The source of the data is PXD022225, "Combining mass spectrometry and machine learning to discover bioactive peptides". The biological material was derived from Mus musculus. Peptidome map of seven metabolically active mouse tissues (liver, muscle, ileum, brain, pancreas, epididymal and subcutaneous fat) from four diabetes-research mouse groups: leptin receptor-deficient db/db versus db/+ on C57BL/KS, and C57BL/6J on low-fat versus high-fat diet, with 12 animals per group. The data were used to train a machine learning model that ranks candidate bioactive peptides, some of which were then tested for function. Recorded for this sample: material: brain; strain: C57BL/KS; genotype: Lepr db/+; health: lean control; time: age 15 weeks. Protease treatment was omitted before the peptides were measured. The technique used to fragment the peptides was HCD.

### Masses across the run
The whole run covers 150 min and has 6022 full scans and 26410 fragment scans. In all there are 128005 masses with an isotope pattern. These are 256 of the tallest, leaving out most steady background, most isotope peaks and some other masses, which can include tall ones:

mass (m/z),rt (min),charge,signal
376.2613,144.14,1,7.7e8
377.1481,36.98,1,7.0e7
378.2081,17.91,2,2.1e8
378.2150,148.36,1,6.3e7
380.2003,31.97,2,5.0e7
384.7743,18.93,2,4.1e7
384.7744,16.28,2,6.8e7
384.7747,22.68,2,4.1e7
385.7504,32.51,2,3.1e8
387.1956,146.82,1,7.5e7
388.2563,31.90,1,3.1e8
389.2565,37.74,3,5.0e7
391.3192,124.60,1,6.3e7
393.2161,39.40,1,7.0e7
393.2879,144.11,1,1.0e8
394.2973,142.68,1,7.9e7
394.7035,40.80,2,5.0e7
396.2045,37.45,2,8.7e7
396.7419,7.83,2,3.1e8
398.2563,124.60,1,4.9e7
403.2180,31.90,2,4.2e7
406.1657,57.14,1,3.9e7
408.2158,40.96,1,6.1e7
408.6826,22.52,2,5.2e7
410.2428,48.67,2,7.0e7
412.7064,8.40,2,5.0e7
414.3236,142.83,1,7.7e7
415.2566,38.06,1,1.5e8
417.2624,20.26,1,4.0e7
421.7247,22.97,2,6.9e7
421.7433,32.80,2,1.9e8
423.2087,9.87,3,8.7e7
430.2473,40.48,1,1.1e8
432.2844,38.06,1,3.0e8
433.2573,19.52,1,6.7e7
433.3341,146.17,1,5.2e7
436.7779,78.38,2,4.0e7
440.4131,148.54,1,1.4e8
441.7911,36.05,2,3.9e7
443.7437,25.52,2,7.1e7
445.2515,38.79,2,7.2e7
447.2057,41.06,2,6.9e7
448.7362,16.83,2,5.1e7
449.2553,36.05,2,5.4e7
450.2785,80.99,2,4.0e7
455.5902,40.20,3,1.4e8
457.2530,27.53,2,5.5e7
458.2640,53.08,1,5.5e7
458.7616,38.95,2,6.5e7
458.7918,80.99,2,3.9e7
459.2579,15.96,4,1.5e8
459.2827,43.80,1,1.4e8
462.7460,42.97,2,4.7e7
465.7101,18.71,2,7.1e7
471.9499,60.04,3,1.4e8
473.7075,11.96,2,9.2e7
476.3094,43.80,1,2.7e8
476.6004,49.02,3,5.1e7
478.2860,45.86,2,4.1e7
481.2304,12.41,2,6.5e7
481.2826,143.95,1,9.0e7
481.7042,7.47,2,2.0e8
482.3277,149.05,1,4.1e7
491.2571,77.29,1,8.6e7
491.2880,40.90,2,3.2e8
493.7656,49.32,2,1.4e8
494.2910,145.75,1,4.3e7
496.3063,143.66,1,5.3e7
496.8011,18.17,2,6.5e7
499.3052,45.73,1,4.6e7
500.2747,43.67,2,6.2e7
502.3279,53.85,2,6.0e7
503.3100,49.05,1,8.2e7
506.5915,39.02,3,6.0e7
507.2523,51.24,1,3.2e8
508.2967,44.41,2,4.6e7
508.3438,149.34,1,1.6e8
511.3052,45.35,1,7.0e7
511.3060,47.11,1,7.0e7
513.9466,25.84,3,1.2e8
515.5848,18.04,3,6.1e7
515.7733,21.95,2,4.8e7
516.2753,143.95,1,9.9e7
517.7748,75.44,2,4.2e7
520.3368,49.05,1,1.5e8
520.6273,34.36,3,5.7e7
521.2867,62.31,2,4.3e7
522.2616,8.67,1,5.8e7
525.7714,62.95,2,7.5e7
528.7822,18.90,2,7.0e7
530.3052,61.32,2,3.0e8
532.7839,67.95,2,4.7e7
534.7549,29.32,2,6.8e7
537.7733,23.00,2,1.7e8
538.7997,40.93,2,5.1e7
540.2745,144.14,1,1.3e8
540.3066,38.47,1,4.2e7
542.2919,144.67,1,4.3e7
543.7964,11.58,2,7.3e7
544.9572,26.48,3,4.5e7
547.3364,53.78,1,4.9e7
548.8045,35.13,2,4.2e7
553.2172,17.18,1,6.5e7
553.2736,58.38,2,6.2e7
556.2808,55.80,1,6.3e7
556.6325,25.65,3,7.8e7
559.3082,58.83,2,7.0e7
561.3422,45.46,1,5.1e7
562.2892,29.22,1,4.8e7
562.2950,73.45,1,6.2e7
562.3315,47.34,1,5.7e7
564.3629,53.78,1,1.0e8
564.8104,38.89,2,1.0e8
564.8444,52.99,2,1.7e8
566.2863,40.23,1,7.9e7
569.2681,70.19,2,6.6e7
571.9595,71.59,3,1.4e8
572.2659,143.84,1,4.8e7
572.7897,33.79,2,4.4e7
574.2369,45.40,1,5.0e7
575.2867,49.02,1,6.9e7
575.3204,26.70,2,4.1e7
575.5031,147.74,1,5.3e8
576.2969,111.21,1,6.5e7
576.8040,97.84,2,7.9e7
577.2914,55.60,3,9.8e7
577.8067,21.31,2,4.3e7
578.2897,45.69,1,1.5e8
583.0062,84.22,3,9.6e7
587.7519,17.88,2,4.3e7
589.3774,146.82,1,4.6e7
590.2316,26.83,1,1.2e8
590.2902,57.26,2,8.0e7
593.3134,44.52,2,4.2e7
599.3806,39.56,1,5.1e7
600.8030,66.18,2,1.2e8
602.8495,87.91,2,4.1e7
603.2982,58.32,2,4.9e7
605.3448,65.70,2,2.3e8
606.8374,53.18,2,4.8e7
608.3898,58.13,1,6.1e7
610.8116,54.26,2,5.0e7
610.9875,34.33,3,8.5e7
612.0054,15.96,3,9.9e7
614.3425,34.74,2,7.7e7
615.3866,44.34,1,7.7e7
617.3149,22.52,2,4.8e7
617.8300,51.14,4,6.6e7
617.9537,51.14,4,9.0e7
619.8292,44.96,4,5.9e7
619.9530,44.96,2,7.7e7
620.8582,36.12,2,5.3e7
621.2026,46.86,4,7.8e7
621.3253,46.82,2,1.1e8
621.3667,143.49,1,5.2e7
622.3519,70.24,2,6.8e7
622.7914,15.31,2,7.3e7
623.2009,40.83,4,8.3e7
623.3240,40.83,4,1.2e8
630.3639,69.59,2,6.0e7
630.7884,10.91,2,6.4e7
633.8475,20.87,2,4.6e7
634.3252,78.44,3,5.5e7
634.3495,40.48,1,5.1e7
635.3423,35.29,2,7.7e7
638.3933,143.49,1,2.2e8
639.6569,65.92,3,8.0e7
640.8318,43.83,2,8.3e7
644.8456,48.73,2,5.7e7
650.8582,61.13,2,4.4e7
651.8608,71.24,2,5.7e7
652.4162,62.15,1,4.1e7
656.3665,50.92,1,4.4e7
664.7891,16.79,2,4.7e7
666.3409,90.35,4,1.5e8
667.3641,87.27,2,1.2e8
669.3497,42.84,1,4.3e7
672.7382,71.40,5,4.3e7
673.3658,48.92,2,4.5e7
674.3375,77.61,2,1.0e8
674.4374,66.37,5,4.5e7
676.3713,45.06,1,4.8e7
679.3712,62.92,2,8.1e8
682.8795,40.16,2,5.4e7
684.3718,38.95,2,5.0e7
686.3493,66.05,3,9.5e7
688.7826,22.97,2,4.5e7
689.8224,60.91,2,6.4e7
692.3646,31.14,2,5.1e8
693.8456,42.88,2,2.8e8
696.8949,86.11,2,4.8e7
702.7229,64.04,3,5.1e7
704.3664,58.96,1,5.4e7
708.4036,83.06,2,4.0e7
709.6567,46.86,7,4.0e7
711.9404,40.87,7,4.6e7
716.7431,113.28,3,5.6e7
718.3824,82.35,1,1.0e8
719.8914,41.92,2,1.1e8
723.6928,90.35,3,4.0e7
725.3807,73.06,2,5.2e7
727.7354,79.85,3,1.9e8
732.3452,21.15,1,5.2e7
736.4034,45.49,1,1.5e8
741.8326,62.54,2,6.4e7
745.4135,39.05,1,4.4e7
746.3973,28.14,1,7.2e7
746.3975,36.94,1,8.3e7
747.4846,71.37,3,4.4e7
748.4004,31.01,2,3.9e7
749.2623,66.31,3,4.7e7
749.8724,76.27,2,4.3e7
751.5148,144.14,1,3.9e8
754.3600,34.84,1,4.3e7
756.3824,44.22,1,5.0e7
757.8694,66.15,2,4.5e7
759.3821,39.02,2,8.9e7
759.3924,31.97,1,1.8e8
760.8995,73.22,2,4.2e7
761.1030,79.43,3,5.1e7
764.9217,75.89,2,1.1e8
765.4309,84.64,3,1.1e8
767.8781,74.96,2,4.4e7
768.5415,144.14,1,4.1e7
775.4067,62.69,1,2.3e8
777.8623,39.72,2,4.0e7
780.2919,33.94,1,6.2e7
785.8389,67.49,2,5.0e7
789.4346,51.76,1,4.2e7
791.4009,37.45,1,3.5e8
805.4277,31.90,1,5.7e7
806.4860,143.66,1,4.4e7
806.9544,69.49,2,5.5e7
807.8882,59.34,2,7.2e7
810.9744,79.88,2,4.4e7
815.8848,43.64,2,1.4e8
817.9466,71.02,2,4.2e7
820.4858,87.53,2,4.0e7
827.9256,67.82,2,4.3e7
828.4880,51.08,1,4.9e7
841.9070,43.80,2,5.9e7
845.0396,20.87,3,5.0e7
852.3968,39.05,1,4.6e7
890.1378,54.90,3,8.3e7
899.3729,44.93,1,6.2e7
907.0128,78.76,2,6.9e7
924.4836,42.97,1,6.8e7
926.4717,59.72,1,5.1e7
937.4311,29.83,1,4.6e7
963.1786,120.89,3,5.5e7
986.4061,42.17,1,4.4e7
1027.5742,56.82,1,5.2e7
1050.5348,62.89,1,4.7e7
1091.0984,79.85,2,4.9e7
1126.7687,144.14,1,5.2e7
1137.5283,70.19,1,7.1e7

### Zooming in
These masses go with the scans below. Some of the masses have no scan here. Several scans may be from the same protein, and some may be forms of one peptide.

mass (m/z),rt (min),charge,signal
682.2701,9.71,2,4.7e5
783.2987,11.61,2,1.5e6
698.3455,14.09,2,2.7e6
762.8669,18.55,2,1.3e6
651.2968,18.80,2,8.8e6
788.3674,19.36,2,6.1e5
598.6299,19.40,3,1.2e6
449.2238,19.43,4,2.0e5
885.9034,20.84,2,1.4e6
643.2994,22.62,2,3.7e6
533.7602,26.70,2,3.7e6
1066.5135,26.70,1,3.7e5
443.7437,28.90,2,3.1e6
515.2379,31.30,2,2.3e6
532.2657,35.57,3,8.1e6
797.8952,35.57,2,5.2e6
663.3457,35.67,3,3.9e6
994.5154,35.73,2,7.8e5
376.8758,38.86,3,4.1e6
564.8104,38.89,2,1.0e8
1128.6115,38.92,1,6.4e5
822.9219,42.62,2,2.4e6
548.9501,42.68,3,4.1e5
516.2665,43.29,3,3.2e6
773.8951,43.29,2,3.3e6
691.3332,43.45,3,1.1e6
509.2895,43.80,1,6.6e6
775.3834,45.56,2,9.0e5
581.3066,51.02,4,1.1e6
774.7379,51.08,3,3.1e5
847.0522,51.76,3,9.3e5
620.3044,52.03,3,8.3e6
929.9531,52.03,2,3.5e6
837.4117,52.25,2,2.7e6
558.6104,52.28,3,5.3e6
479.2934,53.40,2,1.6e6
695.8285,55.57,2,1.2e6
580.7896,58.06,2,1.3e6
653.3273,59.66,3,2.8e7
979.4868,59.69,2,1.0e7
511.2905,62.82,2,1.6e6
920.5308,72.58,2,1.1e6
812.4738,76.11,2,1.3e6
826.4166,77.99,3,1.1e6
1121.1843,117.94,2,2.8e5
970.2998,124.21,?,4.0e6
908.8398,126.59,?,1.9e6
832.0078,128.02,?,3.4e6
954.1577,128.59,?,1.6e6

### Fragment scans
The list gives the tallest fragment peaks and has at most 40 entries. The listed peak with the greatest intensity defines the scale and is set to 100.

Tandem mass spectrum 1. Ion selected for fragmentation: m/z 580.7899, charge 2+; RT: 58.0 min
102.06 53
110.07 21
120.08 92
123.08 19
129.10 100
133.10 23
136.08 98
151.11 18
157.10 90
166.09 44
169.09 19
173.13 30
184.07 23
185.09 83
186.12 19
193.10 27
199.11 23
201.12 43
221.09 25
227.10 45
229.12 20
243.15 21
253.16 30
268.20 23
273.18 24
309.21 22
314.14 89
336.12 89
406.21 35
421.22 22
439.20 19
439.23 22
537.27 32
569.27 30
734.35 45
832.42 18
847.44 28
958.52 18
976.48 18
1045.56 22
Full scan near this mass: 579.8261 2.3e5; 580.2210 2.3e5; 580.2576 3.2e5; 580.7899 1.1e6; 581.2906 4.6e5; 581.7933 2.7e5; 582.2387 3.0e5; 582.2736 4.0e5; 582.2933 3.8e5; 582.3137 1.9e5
Candidates, best first:
1) SPELGGKYYF (99%)
Protein: Myelin-associated glycoprotein (Mag, P20917)
Assignments:
166.09	y1
734.35	y6
847.44	y7
976.48	y8
537.27	y9^2
185.09	b2
314.14	b3
832.42	b8
157.10	a2
186.12	int. GK
199.11	int. PE-CO
227.10	int. PE
243.15	int. GGK
406.21	int. GGKY
102.06	Imm-E
120.08	Imm-F
136.08	Imm-Y

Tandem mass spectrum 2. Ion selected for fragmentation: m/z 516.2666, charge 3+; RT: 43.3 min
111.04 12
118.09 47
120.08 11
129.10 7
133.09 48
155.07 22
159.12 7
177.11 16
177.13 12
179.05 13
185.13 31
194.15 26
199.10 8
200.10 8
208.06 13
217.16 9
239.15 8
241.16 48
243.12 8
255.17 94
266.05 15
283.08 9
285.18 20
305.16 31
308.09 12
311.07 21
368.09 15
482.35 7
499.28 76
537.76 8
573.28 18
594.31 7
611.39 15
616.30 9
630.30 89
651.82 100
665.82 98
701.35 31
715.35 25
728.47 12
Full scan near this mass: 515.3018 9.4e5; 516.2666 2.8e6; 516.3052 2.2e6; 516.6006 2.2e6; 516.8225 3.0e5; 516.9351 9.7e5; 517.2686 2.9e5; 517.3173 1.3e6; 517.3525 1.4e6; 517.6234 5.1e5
Candidates, best first:
1) DRDNNRVGFANAVV (90%)
Protein: Cathepsin D (Ctsd, P18242)
Assignments:
118.09	y1
217.16	y2
537.76	b9^2
573.28	b10^2
630.30	b11^2
665.82	b12^2
715.35	b13^2
120.08	Imm-F

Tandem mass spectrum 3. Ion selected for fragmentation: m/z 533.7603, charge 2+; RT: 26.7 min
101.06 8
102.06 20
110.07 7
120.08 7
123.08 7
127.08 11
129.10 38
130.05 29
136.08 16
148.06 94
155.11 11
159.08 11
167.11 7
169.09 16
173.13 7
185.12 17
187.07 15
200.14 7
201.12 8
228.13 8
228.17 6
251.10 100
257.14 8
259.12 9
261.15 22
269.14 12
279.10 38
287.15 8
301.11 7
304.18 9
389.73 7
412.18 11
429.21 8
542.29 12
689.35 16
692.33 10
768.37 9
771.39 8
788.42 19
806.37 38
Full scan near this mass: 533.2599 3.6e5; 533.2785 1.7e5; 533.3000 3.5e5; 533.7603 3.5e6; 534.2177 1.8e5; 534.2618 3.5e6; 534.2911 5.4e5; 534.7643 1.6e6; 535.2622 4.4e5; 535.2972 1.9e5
Candidates, best first:
1) DYVKGENLE (90%)
Protein: CD99 antigen-like protein 2 (Cd99l2, Q8BIF0)
Assignments:
148.06	y1
261.15	y2
689.35	y6
788.42	y7
279.10	b2
692.33	b6
806.37	b7
130.05	y1-H2O
771.39	y7-NH3
251.10	a2
159.08	int. GE-CO
187.07	int. GE
200.14	int. NL-CO
228.13	int. NL
228.17	int. VK
301.11	int. GEN
429.21	int. KGEN
102.06	Imm-E
136.08	Imm-Y

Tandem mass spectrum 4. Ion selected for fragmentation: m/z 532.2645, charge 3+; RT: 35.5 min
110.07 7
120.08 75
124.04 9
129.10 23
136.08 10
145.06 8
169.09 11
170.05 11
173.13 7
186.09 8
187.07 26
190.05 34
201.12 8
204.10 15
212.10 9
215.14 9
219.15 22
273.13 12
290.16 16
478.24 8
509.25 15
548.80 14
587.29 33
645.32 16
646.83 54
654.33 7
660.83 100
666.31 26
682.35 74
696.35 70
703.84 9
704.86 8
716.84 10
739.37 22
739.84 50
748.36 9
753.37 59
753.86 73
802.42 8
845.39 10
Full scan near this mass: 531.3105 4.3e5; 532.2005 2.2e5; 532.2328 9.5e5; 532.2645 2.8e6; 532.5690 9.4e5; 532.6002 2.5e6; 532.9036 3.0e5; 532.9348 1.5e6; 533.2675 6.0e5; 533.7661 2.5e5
Candidates, best first:
1) VFDRDNNRVGFANA (90%)
Protein: Cathepsin D (Ctsd, P18242)
Assignments:
204.10	y2
748.36	y13^2
509.25	b8^2
587.29	b10^2
660.83	b11^2
696.35	b12^2
753.37	b13^2
186.09	y2-H2O
187.07	y2-NH3
666.31	y12-NH3^2
739.84	y13-NH3^2
219.15	a2
120.08	Imm-F
753.86	b13^2+i

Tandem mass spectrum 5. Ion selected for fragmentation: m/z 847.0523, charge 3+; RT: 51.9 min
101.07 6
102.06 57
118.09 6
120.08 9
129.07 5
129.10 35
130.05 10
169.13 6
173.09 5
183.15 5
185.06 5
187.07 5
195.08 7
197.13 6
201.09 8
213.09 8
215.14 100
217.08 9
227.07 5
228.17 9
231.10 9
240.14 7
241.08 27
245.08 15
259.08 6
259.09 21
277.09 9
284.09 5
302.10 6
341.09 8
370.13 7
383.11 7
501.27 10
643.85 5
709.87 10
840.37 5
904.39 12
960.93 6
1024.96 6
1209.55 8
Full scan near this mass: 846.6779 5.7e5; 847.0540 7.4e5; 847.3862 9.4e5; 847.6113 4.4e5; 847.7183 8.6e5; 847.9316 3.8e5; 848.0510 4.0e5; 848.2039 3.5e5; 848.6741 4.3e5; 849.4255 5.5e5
Candidates, best first:
1) IGSHAAFHQMEPADGEELQM[Oxidation]EPV (90%)
Protein: Prenylated Rab acceptor protein 1 (Rabac1, Q9Z0S9)
Assignments:
118.09	y1
215.14	y2
1209.55	b11
904.39	b17^2
960.93	b18^2
1024.96	b19^2
197.13	y2-H2O
240.14	b3-H2O
284.09	int. DGE-H2O
302.10	int. DGE
101.07	Imm-Q
102.06	Imm-E
120.08	Imm-F

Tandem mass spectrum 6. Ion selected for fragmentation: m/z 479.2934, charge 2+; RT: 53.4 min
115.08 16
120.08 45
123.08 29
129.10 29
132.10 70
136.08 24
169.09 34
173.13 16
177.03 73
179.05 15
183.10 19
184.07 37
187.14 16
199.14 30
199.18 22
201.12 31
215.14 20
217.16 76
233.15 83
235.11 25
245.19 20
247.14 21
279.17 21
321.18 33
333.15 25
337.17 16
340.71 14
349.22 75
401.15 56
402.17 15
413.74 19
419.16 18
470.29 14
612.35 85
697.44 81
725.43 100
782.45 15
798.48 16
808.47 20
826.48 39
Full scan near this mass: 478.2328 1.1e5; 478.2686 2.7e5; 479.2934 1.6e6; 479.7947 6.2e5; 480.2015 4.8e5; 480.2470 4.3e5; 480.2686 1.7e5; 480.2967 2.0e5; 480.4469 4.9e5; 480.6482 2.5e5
Candidates, best first:
1) LLRDNLTL (90%)
Protein: 14-3-3 protein zeta/delta (Ywhaz, P63101) (or a close relative)
Assignments:
132.10	y1
233.15	y2
612.35	b5
725.43	b6
826.48	b7
413.74	b7^2
215.14	y2-H2O
808.47	b7-H2O
199.18	a2
697.44	a6
798.48	a7
470.29	precursor-H2O^2

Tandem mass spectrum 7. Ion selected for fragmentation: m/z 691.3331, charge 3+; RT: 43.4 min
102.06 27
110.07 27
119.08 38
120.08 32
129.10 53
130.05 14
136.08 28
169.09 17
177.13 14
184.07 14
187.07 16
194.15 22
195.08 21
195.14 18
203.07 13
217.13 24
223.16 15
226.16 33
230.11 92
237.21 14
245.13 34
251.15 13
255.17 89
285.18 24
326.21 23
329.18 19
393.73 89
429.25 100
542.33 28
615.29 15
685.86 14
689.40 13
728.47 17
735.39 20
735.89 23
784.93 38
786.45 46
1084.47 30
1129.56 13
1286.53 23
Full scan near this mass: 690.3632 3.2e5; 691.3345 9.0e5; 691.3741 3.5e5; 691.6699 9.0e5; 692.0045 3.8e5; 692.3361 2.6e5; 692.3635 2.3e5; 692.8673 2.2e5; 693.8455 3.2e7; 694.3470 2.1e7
Candidates, best first:
1) SDPGPHPEPGEGEPFIPKGQ (90%)
Protein: Sodium/hydrogen exchanger 1 (Slc9a1, Q61165)
Assignments:
429.25	y4
542.33	y5
689.40	y6
786.45	y7
393.73	y7^2
203.07	b2
1286.53	b13
130.05	y1-NH3
187.07	y2-NH3
615.29	int. PGPHPE
102.06	Imm-E
110.07	Imm-H
120.08	Imm-F

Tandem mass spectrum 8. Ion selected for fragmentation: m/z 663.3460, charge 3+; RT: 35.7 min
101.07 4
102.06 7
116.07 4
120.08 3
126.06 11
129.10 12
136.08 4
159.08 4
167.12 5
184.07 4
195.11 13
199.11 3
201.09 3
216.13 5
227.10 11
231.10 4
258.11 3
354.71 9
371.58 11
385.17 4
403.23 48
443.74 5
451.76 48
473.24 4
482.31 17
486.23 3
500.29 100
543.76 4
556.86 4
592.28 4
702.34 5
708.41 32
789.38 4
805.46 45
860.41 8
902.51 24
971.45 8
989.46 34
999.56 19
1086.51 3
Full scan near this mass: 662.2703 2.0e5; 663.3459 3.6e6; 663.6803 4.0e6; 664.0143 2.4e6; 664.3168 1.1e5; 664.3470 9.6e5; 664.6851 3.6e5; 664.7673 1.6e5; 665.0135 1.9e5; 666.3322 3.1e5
Candidates, best first:
1) SKQETQSAEPPPPEPPRI (99%)
Protein: CD99 antigen-like protein 2 (Cd99l2, Q8BIF0)
Assignments:
482.31	y4
708.41	y6
354.71	y6^2
805.46	y7
403.23	y7^2
902.51	y8
451.76	y8^2
999.56	y9
500.29	y9^2
216.13	b2
473.24	b4
702.34	b6
789.38	b7
860.41	b8
989.46	b9
1086.51	b10
543.76	b10^2
592.28	b11^2
199.11	b2-NH3
971.45	b9-H2O
486.23	b9-H2O^2
159.08	int. SA
167.12	int. PP-CO
195.11	int. PP
201.09	int. AE
227.10	int. EP
231.10	int. ET
258.11	int. QE
385.17	int. SAEP
101.07	Imm-Q
102.06	Imm-E

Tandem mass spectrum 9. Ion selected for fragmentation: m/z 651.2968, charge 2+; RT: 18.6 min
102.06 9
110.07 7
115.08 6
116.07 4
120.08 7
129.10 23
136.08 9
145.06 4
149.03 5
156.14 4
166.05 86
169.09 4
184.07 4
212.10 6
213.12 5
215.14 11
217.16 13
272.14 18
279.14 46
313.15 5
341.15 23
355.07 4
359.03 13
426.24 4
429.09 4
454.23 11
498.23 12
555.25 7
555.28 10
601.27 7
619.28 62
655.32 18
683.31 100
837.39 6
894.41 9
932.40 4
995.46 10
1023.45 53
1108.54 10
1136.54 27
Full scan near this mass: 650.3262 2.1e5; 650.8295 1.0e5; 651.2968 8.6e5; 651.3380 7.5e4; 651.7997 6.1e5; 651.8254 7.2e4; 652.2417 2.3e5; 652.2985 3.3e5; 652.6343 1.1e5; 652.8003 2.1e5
Candidates, best first:
1) RDPEGQPGGELM[Oxidation] (99%)
Protein: Cathepsin D (Ctsd, P18242)
Assignments:
166.05	y1
279.14	y2
619.28	y6
272.14	b2
498.23	b4
555.25	b5
683.31	b6
837.39	b8
894.41	b9
1023.45	b10
1136.54	b11
215.14	y2-CH4SO
555.28	y6-CH4SO
601.27	y6-H2O
655.32	a6
995.46	a10
1108.54	a11
212.10	int. PGG
341.15	int. PGGE
454.23	int. PGGEL
102.06	Imm-E

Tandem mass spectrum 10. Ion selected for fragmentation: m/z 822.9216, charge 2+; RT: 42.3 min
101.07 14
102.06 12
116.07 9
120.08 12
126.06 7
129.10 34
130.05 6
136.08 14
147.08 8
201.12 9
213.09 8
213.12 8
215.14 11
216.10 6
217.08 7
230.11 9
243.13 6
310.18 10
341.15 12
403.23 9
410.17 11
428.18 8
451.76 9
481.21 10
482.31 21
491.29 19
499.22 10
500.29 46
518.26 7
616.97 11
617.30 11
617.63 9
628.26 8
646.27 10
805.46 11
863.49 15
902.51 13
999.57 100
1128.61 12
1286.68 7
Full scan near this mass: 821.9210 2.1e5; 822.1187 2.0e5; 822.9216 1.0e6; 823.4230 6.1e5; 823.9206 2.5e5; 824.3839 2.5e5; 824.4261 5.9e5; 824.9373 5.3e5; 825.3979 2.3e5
Against scan 8, the neutral mass is about 343.19 Da lighter. Recurring here: scan 8's y4, y7, y7^2, y8, y8^2, y9 and y9^2. Moved by the same mass: that scan's b9 to 646.27 (b6 here).
Candidates, best first:
1) ETQSAEPPPPEPPRI (90%)
Protein: CD99 antigen-like protein 2 (Cd99l2, Q8BIF0)
Assignments:
482.31	y4
805.46	y7
403.23	y7^2
902.51	y8
451.76	y8^2
999.57	y9
500.29	y9^2
1128.61	y10
1286.68	y12
646.27	b6
213.09	b2-H2O
341.15	b3-H2O
428.18	b4-H2O
499.22	b5-H2O
628.26	b6-H2O
102.06	a1
216.10	int. QS
230.11	int. TQ
518.26	int. PPPPE
101.07	Imm-Q

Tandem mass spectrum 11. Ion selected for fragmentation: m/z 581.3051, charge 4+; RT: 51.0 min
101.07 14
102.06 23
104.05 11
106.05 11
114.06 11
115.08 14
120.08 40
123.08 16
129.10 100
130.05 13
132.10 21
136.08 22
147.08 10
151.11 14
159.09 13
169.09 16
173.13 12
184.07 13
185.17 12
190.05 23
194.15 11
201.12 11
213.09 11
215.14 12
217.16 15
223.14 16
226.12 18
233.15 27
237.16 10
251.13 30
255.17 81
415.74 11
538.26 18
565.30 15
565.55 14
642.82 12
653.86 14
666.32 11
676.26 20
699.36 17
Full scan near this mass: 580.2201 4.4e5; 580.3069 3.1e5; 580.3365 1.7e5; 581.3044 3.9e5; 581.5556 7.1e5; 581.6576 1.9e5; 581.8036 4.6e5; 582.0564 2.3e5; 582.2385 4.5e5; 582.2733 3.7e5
Candidates, best first:
1) [Acetyl]-M[Oxidation]DKNELVQKAKLAEQAERY (90%)
Protein: 14-3-3 protein zeta/delta (Ywhaz, P63101)
Assignments:
538.26	y4
666.32	y5
653.86	y11^2
190.05	b1
676.26	b5
565.30	precursor-CH4SO^4
101.07	Imm-Q
102.06	Imm-E
104.05	Imm-M
136.08	Imm-Y
565.55	precursor-CH4SO^4+i

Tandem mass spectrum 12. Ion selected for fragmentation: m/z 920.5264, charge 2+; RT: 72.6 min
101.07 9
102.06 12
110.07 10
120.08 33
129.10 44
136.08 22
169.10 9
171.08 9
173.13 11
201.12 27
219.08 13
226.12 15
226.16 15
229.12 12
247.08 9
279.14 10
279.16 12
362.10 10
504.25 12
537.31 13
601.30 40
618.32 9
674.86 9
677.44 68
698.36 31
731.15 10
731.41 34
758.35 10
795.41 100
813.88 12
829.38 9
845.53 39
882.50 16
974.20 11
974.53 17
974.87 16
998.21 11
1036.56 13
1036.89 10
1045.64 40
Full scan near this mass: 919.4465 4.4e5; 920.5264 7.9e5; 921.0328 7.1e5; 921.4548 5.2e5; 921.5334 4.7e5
Candidates, best first:
1) SLPAPKGPALLPPPPQM[Oxidation]L (90%)
Protein: Papillary Renal Cell carcinoma (Translocation-associated) (Prcc, Q9EQC8)
Assignments:
279.14	y2
504.25	y4
601.30	y5
698.36	y6
795.41	y7
201.12	b2
1045.64	b11
537.31	y5-CH4SO
731.41	b8-NH3
173.13	a2
226.12	int. GPA
101.07	Imm-Q

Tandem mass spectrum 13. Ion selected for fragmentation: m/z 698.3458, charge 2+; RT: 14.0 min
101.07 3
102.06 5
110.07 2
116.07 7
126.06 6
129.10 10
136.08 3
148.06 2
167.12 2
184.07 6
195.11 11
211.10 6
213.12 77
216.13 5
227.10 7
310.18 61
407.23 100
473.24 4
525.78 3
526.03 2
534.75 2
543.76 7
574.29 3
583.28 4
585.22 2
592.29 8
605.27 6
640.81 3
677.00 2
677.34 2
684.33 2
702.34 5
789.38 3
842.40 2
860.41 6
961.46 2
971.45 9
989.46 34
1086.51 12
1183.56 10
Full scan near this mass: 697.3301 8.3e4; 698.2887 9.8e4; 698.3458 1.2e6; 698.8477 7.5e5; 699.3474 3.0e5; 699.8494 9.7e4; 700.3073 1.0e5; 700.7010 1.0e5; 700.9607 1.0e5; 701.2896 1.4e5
Compared with scan 8, the neutral mass is about 592.34 Da lighter. Recurring here: scan 8's b4, b6, b7, b8, b9, b10, b10^2 and b11^2. Moved by the same mass: scan 8's y6 to 116.07 (y1 here), y7 to 213.12 (y2 here), y8 to 310.18 (y3 here), y9 to 407.23 (y4 here).
Candidates, best first:
1) SKQETQSAEPPPP (99%)
Protein: CD99 antigen-like protein 2 (Cd99l2, Q8BIF0)
Assignments:
116.07	y1
213.12	y2
310.18	y3
407.23	y4
216.13	b2
473.24	b4
574.29	b5
702.34	b6
789.38	b7
860.41	b8
989.46	b9
1086.51	b10
543.76	b10^2
1183.56	b11
592.29	b11^2
640.81	b12^2
195.11	y2-H2O
684.33	b6-H2O
842.40	b8-H2O
971.45	b9-H2O
534.75	b10-H2O^2
583.28	b11-H2O^2
961.46	a9
227.10	int. EP
101.07	Imm-Q
102.06	Imm-E

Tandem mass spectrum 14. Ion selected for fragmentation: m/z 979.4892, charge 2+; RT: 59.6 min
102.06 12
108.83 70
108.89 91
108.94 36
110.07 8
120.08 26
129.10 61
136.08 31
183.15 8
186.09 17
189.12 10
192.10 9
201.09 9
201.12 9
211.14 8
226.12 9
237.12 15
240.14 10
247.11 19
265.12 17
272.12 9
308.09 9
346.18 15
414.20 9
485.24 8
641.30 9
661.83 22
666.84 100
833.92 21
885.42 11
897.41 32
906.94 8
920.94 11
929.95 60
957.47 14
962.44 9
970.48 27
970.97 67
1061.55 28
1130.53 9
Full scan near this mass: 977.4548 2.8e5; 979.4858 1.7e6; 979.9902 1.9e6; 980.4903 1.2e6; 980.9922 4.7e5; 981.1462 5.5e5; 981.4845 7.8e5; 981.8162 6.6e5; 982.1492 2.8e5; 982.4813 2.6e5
Candidates, best first:
1) YTVFDRDNNRVGFANAV (90%)
Protein: Cathepsin D (Ctsd, P18242)
Assignments:
189.12	y2
1061.55	y10
666.84	y12^2
265.12	b2
897.41	b7
641.30	b10^2
885.42	b15^2
920.94	b16^2
247.11	b2-H2O
346.18	b3-H2O
237.12	a2
970.48	precursor-H2O^2
970.97	precursor-NH3^2
186.09	int. AN
201.12	int. TV
120.08	Imm-F
136.08	Imm-Y

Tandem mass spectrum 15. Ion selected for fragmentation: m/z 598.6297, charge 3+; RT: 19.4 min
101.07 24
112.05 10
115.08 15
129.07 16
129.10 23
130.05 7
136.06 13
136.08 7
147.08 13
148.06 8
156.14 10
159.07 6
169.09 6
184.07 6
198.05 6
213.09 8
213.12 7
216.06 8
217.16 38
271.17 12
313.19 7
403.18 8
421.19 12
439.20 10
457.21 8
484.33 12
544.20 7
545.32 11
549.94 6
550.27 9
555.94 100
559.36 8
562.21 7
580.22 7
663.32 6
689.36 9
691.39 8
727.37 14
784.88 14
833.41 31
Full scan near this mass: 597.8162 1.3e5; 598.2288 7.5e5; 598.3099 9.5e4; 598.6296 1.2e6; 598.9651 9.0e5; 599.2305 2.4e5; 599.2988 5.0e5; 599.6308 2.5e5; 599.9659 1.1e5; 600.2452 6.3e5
Candidates, best first:
1) GAPDKYESEKQRLGSE (90%)
Protein: Myelin-associated glycoprotein (Mag, P20917)
Assignments:
148.06	y1
689.36	y6
663.32	y11^2
727.37	y12^2
784.88	y13^2
833.41	y14^2
555.94	y14^3
129.07	b2
130.05	y1-H2O
101.07	a2
136.08	Imm-Y

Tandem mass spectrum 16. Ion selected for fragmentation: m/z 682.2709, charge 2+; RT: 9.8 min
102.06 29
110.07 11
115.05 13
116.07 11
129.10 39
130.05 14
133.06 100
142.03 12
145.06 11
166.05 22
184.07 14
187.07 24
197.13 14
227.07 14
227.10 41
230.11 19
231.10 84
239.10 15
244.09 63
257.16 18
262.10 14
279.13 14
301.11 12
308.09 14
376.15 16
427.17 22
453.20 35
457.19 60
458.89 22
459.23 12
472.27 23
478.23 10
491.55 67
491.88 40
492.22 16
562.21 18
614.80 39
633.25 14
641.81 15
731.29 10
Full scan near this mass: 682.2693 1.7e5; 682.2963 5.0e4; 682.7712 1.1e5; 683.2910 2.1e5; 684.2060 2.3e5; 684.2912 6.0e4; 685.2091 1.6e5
Candidates, best first:
1) TQGDEAEAGEGGEN (90%)
Protein: 14-3-3 protein zeta/delta (Ywhaz, P63101)
Assignments:
133.06	y1
262.10	y2
376.15	y4
562.21	y6
633.25	y7
230.11	b2
731.29	b7
115.05	y1-H2O
244.09	y2-H2O
301.11	y3-H2O
102.06	Imm-E

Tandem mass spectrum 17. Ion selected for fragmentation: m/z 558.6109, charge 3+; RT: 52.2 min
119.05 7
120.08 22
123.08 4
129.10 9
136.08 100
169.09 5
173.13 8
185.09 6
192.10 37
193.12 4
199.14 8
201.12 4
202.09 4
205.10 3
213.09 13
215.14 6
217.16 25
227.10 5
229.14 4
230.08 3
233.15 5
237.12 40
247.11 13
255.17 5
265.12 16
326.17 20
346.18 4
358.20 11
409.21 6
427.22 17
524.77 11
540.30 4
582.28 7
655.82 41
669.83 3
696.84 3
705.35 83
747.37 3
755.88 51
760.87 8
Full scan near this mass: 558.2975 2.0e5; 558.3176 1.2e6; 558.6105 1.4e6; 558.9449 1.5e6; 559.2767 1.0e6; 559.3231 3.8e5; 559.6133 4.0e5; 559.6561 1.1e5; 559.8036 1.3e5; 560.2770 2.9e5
Candidates, best first:
1) YTVFDRDNNRVGFA (90%)
Protein: Cathepsin D (Ctsd, P18242)
Assignments:
237.12	y2
524.77	y9^2
582.28	y10^2
655.82	y11^2
705.35	y12^2
755.88	y13^2
265.12	b2
696.84	y12-NH3^2
247.11	b2-H2O
346.18	b3-H2O
173.13	int. TV-CO
201.12	int. TV
205.10	int. GF
120.08	Imm-F
136.08	Imm-Y

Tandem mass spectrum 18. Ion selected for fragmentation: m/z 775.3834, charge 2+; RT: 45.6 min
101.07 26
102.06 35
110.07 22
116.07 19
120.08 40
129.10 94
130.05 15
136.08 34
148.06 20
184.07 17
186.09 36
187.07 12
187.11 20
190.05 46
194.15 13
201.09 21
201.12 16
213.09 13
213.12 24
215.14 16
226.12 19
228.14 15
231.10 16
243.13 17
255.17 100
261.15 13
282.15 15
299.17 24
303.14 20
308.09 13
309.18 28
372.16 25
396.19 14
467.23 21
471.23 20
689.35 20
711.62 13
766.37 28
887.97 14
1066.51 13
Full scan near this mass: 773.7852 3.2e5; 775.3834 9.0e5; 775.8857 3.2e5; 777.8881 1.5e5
Against scan 3, the neutral mass is about 483.25 Da heavier. Recurring here: that scan's y1, y2 and y6.
Candidates, best first:
1) QGLNADYVKGENLE (90%)
Protein: CD99 antigen-like protein 2 (Cd99l2, Q8BIF0)
Assignments:
148.06	y1
261.15	y2
689.35	y6
1066.51	y9
186.09	b2
299.17	b3
130.05	y1-H2O
243.13	y2-H2O
282.15	b3-NH3
396.19	b4-NH3
467.23	b5-NH3
101.07	a1
766.37	precursor-H2O^2
102.06	Imm-E
136.08	Imm-Y

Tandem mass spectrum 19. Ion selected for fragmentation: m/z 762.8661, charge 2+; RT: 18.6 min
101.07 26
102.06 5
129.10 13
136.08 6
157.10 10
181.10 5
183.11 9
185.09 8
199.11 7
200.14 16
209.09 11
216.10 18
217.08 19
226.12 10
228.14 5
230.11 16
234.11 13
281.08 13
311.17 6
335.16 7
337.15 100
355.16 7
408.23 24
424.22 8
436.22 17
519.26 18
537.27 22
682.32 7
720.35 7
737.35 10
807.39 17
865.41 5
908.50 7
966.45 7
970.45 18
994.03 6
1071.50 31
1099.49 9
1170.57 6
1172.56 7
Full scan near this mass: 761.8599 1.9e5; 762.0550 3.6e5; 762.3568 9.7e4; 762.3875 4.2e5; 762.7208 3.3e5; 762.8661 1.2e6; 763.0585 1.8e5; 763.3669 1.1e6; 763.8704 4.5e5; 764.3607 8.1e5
Candidates, best first:
1) EPQVTYSKQETQS (99%)
Protein: CD99 antigen-like protein 2 (Cd99l2, Q8BIF0)
Assignments:
234.11	y2
335.16	y3
720.35	y6
807.39	y7
970.45	y8
1071.50	y9
1170.57	y10
355.16	b3
216.10	y2-H2O
217.08	y2-NH3
209.09	b2-H2O
337.15	b3-H2O
436.22	b4-H2O
537.27	b5-H2O
1172.56	b10-H2O
102.06	a1
199.11	a2
200.14	int. QV-CO
226.12	int. PQ
228.14	int. QV
230.11	int. TQ
101.07	Imm-Q
136.08	Imm-Y

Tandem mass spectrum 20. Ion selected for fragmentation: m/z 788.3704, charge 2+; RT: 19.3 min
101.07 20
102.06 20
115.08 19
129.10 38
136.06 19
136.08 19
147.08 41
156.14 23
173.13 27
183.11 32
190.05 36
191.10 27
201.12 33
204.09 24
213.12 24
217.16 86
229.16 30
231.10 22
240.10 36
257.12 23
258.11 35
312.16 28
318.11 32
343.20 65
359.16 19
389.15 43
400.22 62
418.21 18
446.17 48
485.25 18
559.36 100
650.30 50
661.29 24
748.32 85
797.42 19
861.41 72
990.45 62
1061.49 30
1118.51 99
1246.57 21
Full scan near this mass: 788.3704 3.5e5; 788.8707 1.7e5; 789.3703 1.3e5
Candidates, best first:
1) VTEQGAELSNEERN (99%)
Protein: 14-3-3 protein zeta/delta (Ywhaz, P63101) (or a close relative)
Assignments:
418.21	y3
661.29	y5
748.32	y6
861.41	y7
990.45	y8
1061.49	y9
1118.51	y10
1246.57	y11
201.12	b2
183.11	b2-H2O
312.16	b3-H2O
173.13	a2
240.10	int. GAE-H2O
257.12	int. QGA
258.11	int. GAE
359.16	int. TEQ
101.07	Imm-Q
102.06	Imm-E

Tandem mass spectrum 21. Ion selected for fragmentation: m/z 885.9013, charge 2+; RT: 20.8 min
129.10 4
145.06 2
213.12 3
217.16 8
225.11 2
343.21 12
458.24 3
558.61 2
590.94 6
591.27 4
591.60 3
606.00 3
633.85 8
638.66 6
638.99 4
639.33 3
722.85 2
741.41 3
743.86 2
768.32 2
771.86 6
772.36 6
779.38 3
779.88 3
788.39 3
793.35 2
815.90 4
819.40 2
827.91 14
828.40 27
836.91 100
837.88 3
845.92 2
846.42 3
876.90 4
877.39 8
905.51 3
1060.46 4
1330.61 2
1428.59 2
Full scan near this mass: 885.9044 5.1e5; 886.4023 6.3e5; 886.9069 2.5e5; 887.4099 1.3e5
Candidates, best first:
1) [Acetyl]-ADPEKQGPAESRAEDE (60%)
Protein: Nucleosome assembly protein 1-like 5 (Nap1l5, Q9JJF0), if the peptide is right
Assignments:
1060.46	y10
771.86	y14^2
876.90	precursor-H2O^2
877.39	precursor-NH3^2
772.36	y14^2+i

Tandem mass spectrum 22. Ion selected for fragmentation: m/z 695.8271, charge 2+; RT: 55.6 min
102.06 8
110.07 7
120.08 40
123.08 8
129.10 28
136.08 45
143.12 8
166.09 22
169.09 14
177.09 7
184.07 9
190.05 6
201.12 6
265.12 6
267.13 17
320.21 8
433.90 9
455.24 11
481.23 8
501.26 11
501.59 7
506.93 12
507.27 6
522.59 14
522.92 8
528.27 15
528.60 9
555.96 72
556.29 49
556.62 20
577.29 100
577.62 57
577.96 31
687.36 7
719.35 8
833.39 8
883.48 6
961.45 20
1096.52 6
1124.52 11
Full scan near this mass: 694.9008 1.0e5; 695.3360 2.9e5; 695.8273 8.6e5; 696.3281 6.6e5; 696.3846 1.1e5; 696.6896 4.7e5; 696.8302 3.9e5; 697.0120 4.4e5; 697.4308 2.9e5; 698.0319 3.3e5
Candidates, best first:
1) RGDLGGYNQYTF (99%)
Protein: Myelin-associated glycoprotein (Mag, P20917)
Assignments:
166.09	y1
267.13	y2
556.29	b6
719.35	b7
833.39	b8
961.45	b9
481.23	b9^2
1124.52	b10
1096.52	a10
120.08	Imm-F
136.08	Imm-Y

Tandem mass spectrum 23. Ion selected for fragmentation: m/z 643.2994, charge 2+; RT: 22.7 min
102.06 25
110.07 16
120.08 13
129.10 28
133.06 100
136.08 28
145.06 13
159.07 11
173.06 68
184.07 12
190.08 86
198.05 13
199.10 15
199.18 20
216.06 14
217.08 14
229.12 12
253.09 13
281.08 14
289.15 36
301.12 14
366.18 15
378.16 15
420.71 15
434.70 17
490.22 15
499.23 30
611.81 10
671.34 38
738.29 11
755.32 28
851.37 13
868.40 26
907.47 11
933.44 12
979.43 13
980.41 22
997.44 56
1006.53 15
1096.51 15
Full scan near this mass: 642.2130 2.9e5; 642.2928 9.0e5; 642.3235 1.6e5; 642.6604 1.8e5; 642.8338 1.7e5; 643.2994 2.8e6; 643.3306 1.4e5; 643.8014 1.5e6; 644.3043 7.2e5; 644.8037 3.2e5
Candidates, best first:
1) QVHM[Oxidation]DQLEVGN (99%)
Protein: Cathepsin D (Ctsd, P18242)
Assignments:
133.06	y1
190.08	y2
289.15	y3
755.32	b6
378.16	b6^2
868.40	b7
434.70	b7^2
997.44	b8
499.23	b8^2
1096.51	b9
173.06	y2-NH3
738.29	b6-NH3
851.37	b7-NH3
933.44	b8-CH4SO
979.43	b8-H2O
980.41	b8-NH3
490.22	b8-H2O^2
229.12	int. EV
102.06	Imm-E
110.07	Imm-H

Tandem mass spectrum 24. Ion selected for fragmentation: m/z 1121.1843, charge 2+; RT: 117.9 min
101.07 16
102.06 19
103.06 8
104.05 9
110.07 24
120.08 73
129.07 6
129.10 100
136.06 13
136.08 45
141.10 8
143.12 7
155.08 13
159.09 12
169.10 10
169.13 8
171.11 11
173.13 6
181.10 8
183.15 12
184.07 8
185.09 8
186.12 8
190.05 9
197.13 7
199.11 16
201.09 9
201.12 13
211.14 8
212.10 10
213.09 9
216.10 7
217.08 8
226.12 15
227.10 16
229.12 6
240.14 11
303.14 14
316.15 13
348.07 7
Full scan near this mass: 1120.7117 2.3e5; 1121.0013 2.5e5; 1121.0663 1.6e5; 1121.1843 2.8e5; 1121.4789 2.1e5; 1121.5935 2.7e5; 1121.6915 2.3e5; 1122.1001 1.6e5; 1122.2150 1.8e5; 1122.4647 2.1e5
Candidates, best first: unknown

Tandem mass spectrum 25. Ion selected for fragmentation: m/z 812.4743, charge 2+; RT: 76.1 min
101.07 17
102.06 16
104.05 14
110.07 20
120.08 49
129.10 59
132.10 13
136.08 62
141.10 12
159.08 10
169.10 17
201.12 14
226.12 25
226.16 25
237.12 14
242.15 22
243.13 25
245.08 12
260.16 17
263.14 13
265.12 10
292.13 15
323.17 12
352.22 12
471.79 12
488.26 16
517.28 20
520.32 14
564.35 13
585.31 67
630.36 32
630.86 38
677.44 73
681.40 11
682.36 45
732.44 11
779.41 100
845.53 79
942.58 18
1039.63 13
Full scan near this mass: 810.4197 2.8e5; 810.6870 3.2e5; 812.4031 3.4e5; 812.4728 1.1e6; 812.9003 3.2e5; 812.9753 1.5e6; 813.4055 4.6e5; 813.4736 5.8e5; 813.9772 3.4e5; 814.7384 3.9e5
Candidates, best first:
1) PAPKGPALLPPPPQML (99%)
Protein: Papillary Renal Cell carcinoma (Translocation-associated) (Prcc, Q9EQC8)
Assignments:
132.10	y1
263.14	y2
488.26	y4
585.31	y5
682.36	y6
779.41	y7
169.10	b2
732.44	b8
845.53	b9
942.58	b10
471.79	b10^2
1039.63	b11
520.32	b11^2
681.40	b14^2
141.10	a2
226.12	int. PQ
226.16	int. PK
323.17	int. PPQ
517.28	int. PPPPQ
564.35	int. PKGPAL
101.07	Imm-Q
104.05	Imm-M

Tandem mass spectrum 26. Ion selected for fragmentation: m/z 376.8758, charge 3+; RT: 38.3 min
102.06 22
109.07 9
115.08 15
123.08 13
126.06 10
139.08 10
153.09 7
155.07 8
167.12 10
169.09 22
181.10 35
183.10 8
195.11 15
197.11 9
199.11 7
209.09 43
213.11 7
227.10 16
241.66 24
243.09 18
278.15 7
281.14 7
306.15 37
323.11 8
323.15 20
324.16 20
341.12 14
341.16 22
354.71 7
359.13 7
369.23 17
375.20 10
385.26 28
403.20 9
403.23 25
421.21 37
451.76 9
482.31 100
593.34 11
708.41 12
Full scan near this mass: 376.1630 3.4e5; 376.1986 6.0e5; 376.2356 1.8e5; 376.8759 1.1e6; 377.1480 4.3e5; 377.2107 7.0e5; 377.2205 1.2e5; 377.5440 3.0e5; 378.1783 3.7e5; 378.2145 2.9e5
Compared with scan 10, this peptide measures about 516.22 Da lighter. Shared peaks include scan 10's y4, y7^2 and y8^2.
Candidates, best first:
1) EPPPPEPPRI (99%)
Protein: CD99 antigen-like protein 2 (Cd99l2, Q8BIF0)
Assignments:
385.26	y3
482.31	y4
241.66	y4^2
708.41	y6
354.71	y6^2
403.23	y7^2
451.76	y8^2
227.10	b2
324.16	b3
421.21	b4
593.34	y5-H2O
209.09	b2-H2O
306.15	b3-H2O
403.20	b4-H2O
102.06	a1
199.11	a2
167.12	int. PP-CO
195.11	int. PP

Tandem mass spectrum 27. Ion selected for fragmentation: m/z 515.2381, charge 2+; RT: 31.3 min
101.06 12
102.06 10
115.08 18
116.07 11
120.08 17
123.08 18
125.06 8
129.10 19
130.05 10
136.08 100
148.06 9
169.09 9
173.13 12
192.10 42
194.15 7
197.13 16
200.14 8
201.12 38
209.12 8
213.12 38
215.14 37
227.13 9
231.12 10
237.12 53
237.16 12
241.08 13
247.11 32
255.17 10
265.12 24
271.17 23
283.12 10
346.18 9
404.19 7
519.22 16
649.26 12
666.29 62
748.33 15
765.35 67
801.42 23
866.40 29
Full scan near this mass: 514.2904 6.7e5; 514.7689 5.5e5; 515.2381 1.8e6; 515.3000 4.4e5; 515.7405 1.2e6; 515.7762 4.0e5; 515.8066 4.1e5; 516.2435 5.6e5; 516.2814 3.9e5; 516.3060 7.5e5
Candidates, best first:
1) YTVFDRDN (99%)
Protein: Cathepsin D (Ctsd, P18242)
Assignments:
404.19	y3
519.22	y4
666.29	y5
765.35	y6
866.40	y7
265.12	b2
649.26	y5-NH3
748.33	y6-NH3
247.11	b2-H2O
346.18	b3-H2O
237.12	a2
173.13	int. TV-CO
201.12	int. TV
120.08	Imm-F
136.08	Imm-Y

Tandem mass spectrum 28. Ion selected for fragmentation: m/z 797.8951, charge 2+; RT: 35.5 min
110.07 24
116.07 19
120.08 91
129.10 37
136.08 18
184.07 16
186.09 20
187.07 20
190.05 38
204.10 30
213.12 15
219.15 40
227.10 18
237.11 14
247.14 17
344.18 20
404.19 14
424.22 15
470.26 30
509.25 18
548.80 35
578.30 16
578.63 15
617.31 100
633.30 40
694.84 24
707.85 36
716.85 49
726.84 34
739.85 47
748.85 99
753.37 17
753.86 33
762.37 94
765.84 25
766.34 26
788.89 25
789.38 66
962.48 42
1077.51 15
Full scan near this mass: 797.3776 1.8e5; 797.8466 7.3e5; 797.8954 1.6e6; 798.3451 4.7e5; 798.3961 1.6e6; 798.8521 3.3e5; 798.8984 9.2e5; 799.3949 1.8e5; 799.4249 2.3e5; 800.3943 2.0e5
Same neutral mass as scan 4, at another charge and at about the same time. Shared peaks include that scan's b8^2, b13^2 and y2.
Candidates, best first:
1) VFDRDNNRVGFANA (99%)
Protein: Cathepsin D (Ctsd, P18242)
Assignments:
204.10	y2
578.30	y6
962.48	y9
1077.51	y10
617.31	y11^2
247.14	b2
633.30	b5
509.25	b8^2
753.37	b13^2
186.09	y2-H2O
187.07	y2-NH3
404.19	y4-H2O
739.85	y13-NH3^2
219.15	a2
788.89	precursor-H2O^2
789.38	precursor-NH3^2
120.08	Imm-F

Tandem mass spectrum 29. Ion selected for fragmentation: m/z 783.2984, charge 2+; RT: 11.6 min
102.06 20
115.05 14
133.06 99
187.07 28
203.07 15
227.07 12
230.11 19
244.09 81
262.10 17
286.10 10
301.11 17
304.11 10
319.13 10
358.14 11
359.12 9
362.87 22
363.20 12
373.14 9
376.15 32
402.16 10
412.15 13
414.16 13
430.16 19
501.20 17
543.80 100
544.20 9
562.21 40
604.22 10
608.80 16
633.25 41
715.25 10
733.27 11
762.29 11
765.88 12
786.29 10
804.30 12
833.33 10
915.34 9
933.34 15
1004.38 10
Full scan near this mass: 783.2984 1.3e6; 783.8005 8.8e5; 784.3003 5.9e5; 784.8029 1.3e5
Relative to scan 16, this peptide measures about 202.06 Da heavier. The peaks in common include scan 16's y1, y2, y4, y6 and y7. Shifted by that mass: that scan's b7 to 933.34 (b9 here).
Candidates, best first:
1) SDTQGDEAEAGEGGEN (99%)
Protein: 14-3-3 protein zeta/delta (Ywhaz, P63101)
Assignments:
133.06	y1
262.10	y2
319.13	y3
376.15	y4
562.21	y6
633.25	y7
762.29	y8
833.33	y9
203.07	b2
304.11	b3
604.22	b6
733.27	b7
804.30	b8
933.34	b9
1004.38	b10
115.05	y1-H2O
244.09	y2-H2O
301.11	y3-H2O
358.14	y4-H2O
359.12	y4-NH3
544.20	y6-H2O
286.10	b3-H2O
414.16	b4-H2O
715.25	b7-H2O
786.29	b8-H2O
915.34	b9-H2O
187.07	int. GE
230.11	int. TQ
373.14	int. GDEA
402.16	int. DTQG
430.16	int. QGDE
102.06	Imm-E

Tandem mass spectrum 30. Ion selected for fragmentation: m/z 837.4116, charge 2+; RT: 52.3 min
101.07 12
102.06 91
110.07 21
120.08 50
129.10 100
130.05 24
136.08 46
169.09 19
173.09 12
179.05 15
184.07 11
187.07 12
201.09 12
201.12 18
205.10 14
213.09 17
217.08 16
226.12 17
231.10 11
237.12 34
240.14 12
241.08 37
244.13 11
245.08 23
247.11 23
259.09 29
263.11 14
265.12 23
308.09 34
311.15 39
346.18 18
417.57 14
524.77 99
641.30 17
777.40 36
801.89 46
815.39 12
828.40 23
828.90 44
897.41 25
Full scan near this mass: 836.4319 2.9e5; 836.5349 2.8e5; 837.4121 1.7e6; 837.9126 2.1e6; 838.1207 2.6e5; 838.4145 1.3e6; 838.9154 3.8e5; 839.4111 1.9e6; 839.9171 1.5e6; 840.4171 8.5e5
Same neutral mass as scan 17, in a different charge state and at about the same time. Shared peaks include scan 17's b2, y2 and y9^2.
Candidates, best first:
1) YTVFDRDNNRVGFA (90%)
Protein: Cathepsin D (Ctsd, P18242)
Assignments:
237.12	y2
777.40	y7
524.77	y9^2
265.12	b2
897.41	b7
641.30	b10^2
247.11	b2-H2O
346.18	b3-H2O
828.40	precursor-H2O^2
828.90	precursor-NH3^2
120.08	Imm-F
136.08	Imm-Y

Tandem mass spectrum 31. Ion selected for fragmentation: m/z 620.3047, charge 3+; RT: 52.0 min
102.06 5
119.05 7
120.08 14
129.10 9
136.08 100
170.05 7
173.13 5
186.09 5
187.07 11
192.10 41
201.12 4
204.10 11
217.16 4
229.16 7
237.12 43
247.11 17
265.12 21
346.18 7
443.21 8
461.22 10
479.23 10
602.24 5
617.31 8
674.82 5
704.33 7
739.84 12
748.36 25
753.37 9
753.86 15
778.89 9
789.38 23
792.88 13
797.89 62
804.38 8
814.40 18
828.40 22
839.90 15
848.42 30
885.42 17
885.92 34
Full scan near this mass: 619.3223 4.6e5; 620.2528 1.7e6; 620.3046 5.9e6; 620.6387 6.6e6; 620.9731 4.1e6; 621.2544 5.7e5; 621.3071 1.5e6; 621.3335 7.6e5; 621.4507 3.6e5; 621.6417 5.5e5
Compared with scan 14, this peptide measures about 99.07 Da lighter. Recurring here: that scan's b2 and b15^2. Shifted by that mass, divided by the ion's charge: scan 14's y12^2 to 617.31 (y11^2 here).
Candidates, best first:
1) YTVFDRDNNRVGFANA (99%)
Protein: Cathepsin D (Ctsd, P18242)
Assignments:
204.10	y2
479.23	y5
617.31	y11^2
674.82	y12^2
748.36	y13^2
797.89	y14^2
848.42	y15^2
265.12	b2
792.88	b13^2
828.40	b14^2
885.42	b15^2
186.09	y2-H2O
187.07	y2-NH3
739.84	y13-NH3^2
789.38	y14-NH3^2
839.90	y15-NH3^2
247.11	b2-H2O
346.18	b3-H2O
237.12	a2
173.13	int. TV-CO
201.12	int. TV
120.08	Imm-F
136.08	Imm-Y
885.92	b15^2+i

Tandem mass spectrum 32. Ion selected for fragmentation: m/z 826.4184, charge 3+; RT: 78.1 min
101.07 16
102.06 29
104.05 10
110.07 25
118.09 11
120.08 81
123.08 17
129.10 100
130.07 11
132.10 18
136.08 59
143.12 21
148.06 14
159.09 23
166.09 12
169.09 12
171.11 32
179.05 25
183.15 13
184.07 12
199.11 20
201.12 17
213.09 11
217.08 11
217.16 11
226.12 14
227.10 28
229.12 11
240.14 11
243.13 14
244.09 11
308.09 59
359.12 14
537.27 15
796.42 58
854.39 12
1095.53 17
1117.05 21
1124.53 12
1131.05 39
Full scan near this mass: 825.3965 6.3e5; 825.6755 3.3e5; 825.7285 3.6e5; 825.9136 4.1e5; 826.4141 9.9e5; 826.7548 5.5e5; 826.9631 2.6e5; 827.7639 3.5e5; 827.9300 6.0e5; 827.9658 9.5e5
Relative to scan 2, the neutral mass is about 930.46 Da heavier. Shared peaks include scan 2's y1 and y2. Shifted by that mass, divided by the ion's charge: that scan's b11^2 to 1095.53 (b19^2 here), b12^2 to 1131.05 (b20^2 here).
Candidates, best first:
1) IGSYYTVFDRDNNRVGFANAVV (60%)
Protein: Cathepsin D (Ctsd, P18242), if the peptide is right
Assignments:
118.09	y1
217.16	y2
171.11	b2
1095.53	b19^2
1131.05	b20^2
240.14	b3-H2O
143.12	a2
120.08	Imm-F
136.08	Imm-Y

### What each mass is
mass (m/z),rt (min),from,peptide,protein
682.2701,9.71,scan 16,TQGDEAEAGEGGEN,Ywhaz
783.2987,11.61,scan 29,SDTQGDEAEAGEGGEN,Ywhaz
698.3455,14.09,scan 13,SKQETQSAEPPPP,Cd99l2
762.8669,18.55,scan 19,EPQVTYSKQETQS,Cd99l2
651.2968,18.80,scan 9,RDPEGQPGGELM[Oxidation],Ctsd
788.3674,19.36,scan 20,VTEQGAELSNEERN,Ywhaz (or a close relative)
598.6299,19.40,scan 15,GAPDKYESEKQRLGSE,Mag
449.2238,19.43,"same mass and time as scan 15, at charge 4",GAPDKYESEKQRLGSE,Mag
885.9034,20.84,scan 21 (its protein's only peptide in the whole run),[Acetyl]-ADPEKQGPAESRAEDE (uncertain),"Nap1l5, if the peptide is right (rests on one peptide)"
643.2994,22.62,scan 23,QVHM[Oxidation]DQLEVGN,Ctsd
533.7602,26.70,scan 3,DYVKGENLE,Cd99l2
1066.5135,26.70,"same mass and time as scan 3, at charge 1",DYVKGENLE,Cd99l2
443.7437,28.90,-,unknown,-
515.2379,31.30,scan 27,YTVFDRDN,Ctsd
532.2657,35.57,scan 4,VFDRDNNRVGFANA,Ctsd
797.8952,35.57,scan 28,VFDRDNNRVGFANA,Ctsd
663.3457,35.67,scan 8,SKQETQSAEPPPPEPPRI,Cd99l2
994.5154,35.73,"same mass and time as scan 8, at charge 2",SKQETQSAEPPPPEPPRI,Cd99l2
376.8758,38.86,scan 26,EPPPPEPPRI,Cd99l2
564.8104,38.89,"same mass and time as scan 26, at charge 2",EPPPPEPPRI,Cd99l2
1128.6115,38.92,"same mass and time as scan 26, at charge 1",EPPPPEPPRI,Cd99l2
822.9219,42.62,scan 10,ETQSAEPPPPEPPRI,Cd99l2
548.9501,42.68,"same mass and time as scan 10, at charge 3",ETQSAEPPPPEPPRI,Cd99l2
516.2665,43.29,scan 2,DRDNNRVGFANAVV,Ctsd
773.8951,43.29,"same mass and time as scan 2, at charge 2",DRDNNRVGFANAVV,Ctsd
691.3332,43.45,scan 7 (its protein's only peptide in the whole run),SDPGPHPEPGEGEPFIPKGQ,Slc9a1 (rests on one peptide)
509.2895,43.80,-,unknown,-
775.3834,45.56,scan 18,QGLNADYVKGENLE,Cd99l2
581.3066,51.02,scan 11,[Acetyl]-M[Oxidation]DKNELVQKAKLAEQAERY,Ywhaz
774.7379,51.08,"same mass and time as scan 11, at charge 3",[Acetyl]-M[Oxidation]DKNELVQKAKLAEQAERY,Ywhaz
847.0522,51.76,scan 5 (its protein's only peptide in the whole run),IGSHAAFHQMEPADGEELQM[Oxidation]EPV,Rabac1 (rests on one peptide)
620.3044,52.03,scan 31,YTVFDRDNNRVGFANA,Ctsd
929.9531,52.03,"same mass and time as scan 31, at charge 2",YTVFDRDNNRVGFANA,Ctsd
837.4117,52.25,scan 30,YTVFDRDNNRVGFA,Ctsd
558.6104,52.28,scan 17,YTVFDRDNNRVGFA,Ctsd
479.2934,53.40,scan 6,LLRDNLTL,Ywhaz (or a close relative)
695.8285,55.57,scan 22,RGDLGGYNQYTF,Mag
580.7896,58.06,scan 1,SPELGGKYYF,Mag
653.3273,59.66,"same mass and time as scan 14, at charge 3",YTVFDRDNNRVGFANAV,Ctsd
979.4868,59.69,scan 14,YTVFDRDNNRVGFANAV,Ctsd
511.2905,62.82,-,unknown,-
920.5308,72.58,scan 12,SLPAPKGPALLPPPPQM[Oxidation]L,Prcc
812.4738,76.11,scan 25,PAPKGPALLPPPPQML,Prcc
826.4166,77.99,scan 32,IGSYYTVFDRDNNRVGFANAVV (uncertain),"Ctsd, if the peptide is right"
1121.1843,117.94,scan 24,unknown,-
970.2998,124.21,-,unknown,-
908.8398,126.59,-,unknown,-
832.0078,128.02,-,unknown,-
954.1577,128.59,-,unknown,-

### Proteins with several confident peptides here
- Scans 1, 15 and 22: 3 peptides of Myelin-associated glycoprotein (Mag, P20917). These scans cover residues 108-129 and 566-581 of its 627 residues.
- Scans 2, 4, 9, 14, 17, 23, 27, 28, 30 and 31: 8 peptides of Cathepsin D (Ctsd, P18242). These scans cover residues 233-244, 269-279 and 392-409 of its 410 residues. Scan 32 may belong here too.
- Scans 3, 8, 10, 13, 18, 19 and 26: 7 peptides of CD99 antigen-like protein 2 (Cd99l2, Q8BIF0). These scans cover residues 195-208 and 214-237 of its 237 residues.
- Scans 6, 11, 16, 20 and 29: 5 peptides of 14-3-3 protein zeta/delta (Ywhaz, P63101). These scans cover residues 1-19, 29-42, 220-227 and 230-245 of its 245 residues. 2 of the peptides could also come from a close relative.
- Scans 12 and 25: 2 peptides of Papillary Renal Cell carcinoma (Translocation-associated) (Prcc, Q9EQC8). These scans cover residues 43-60 of its 491 residues.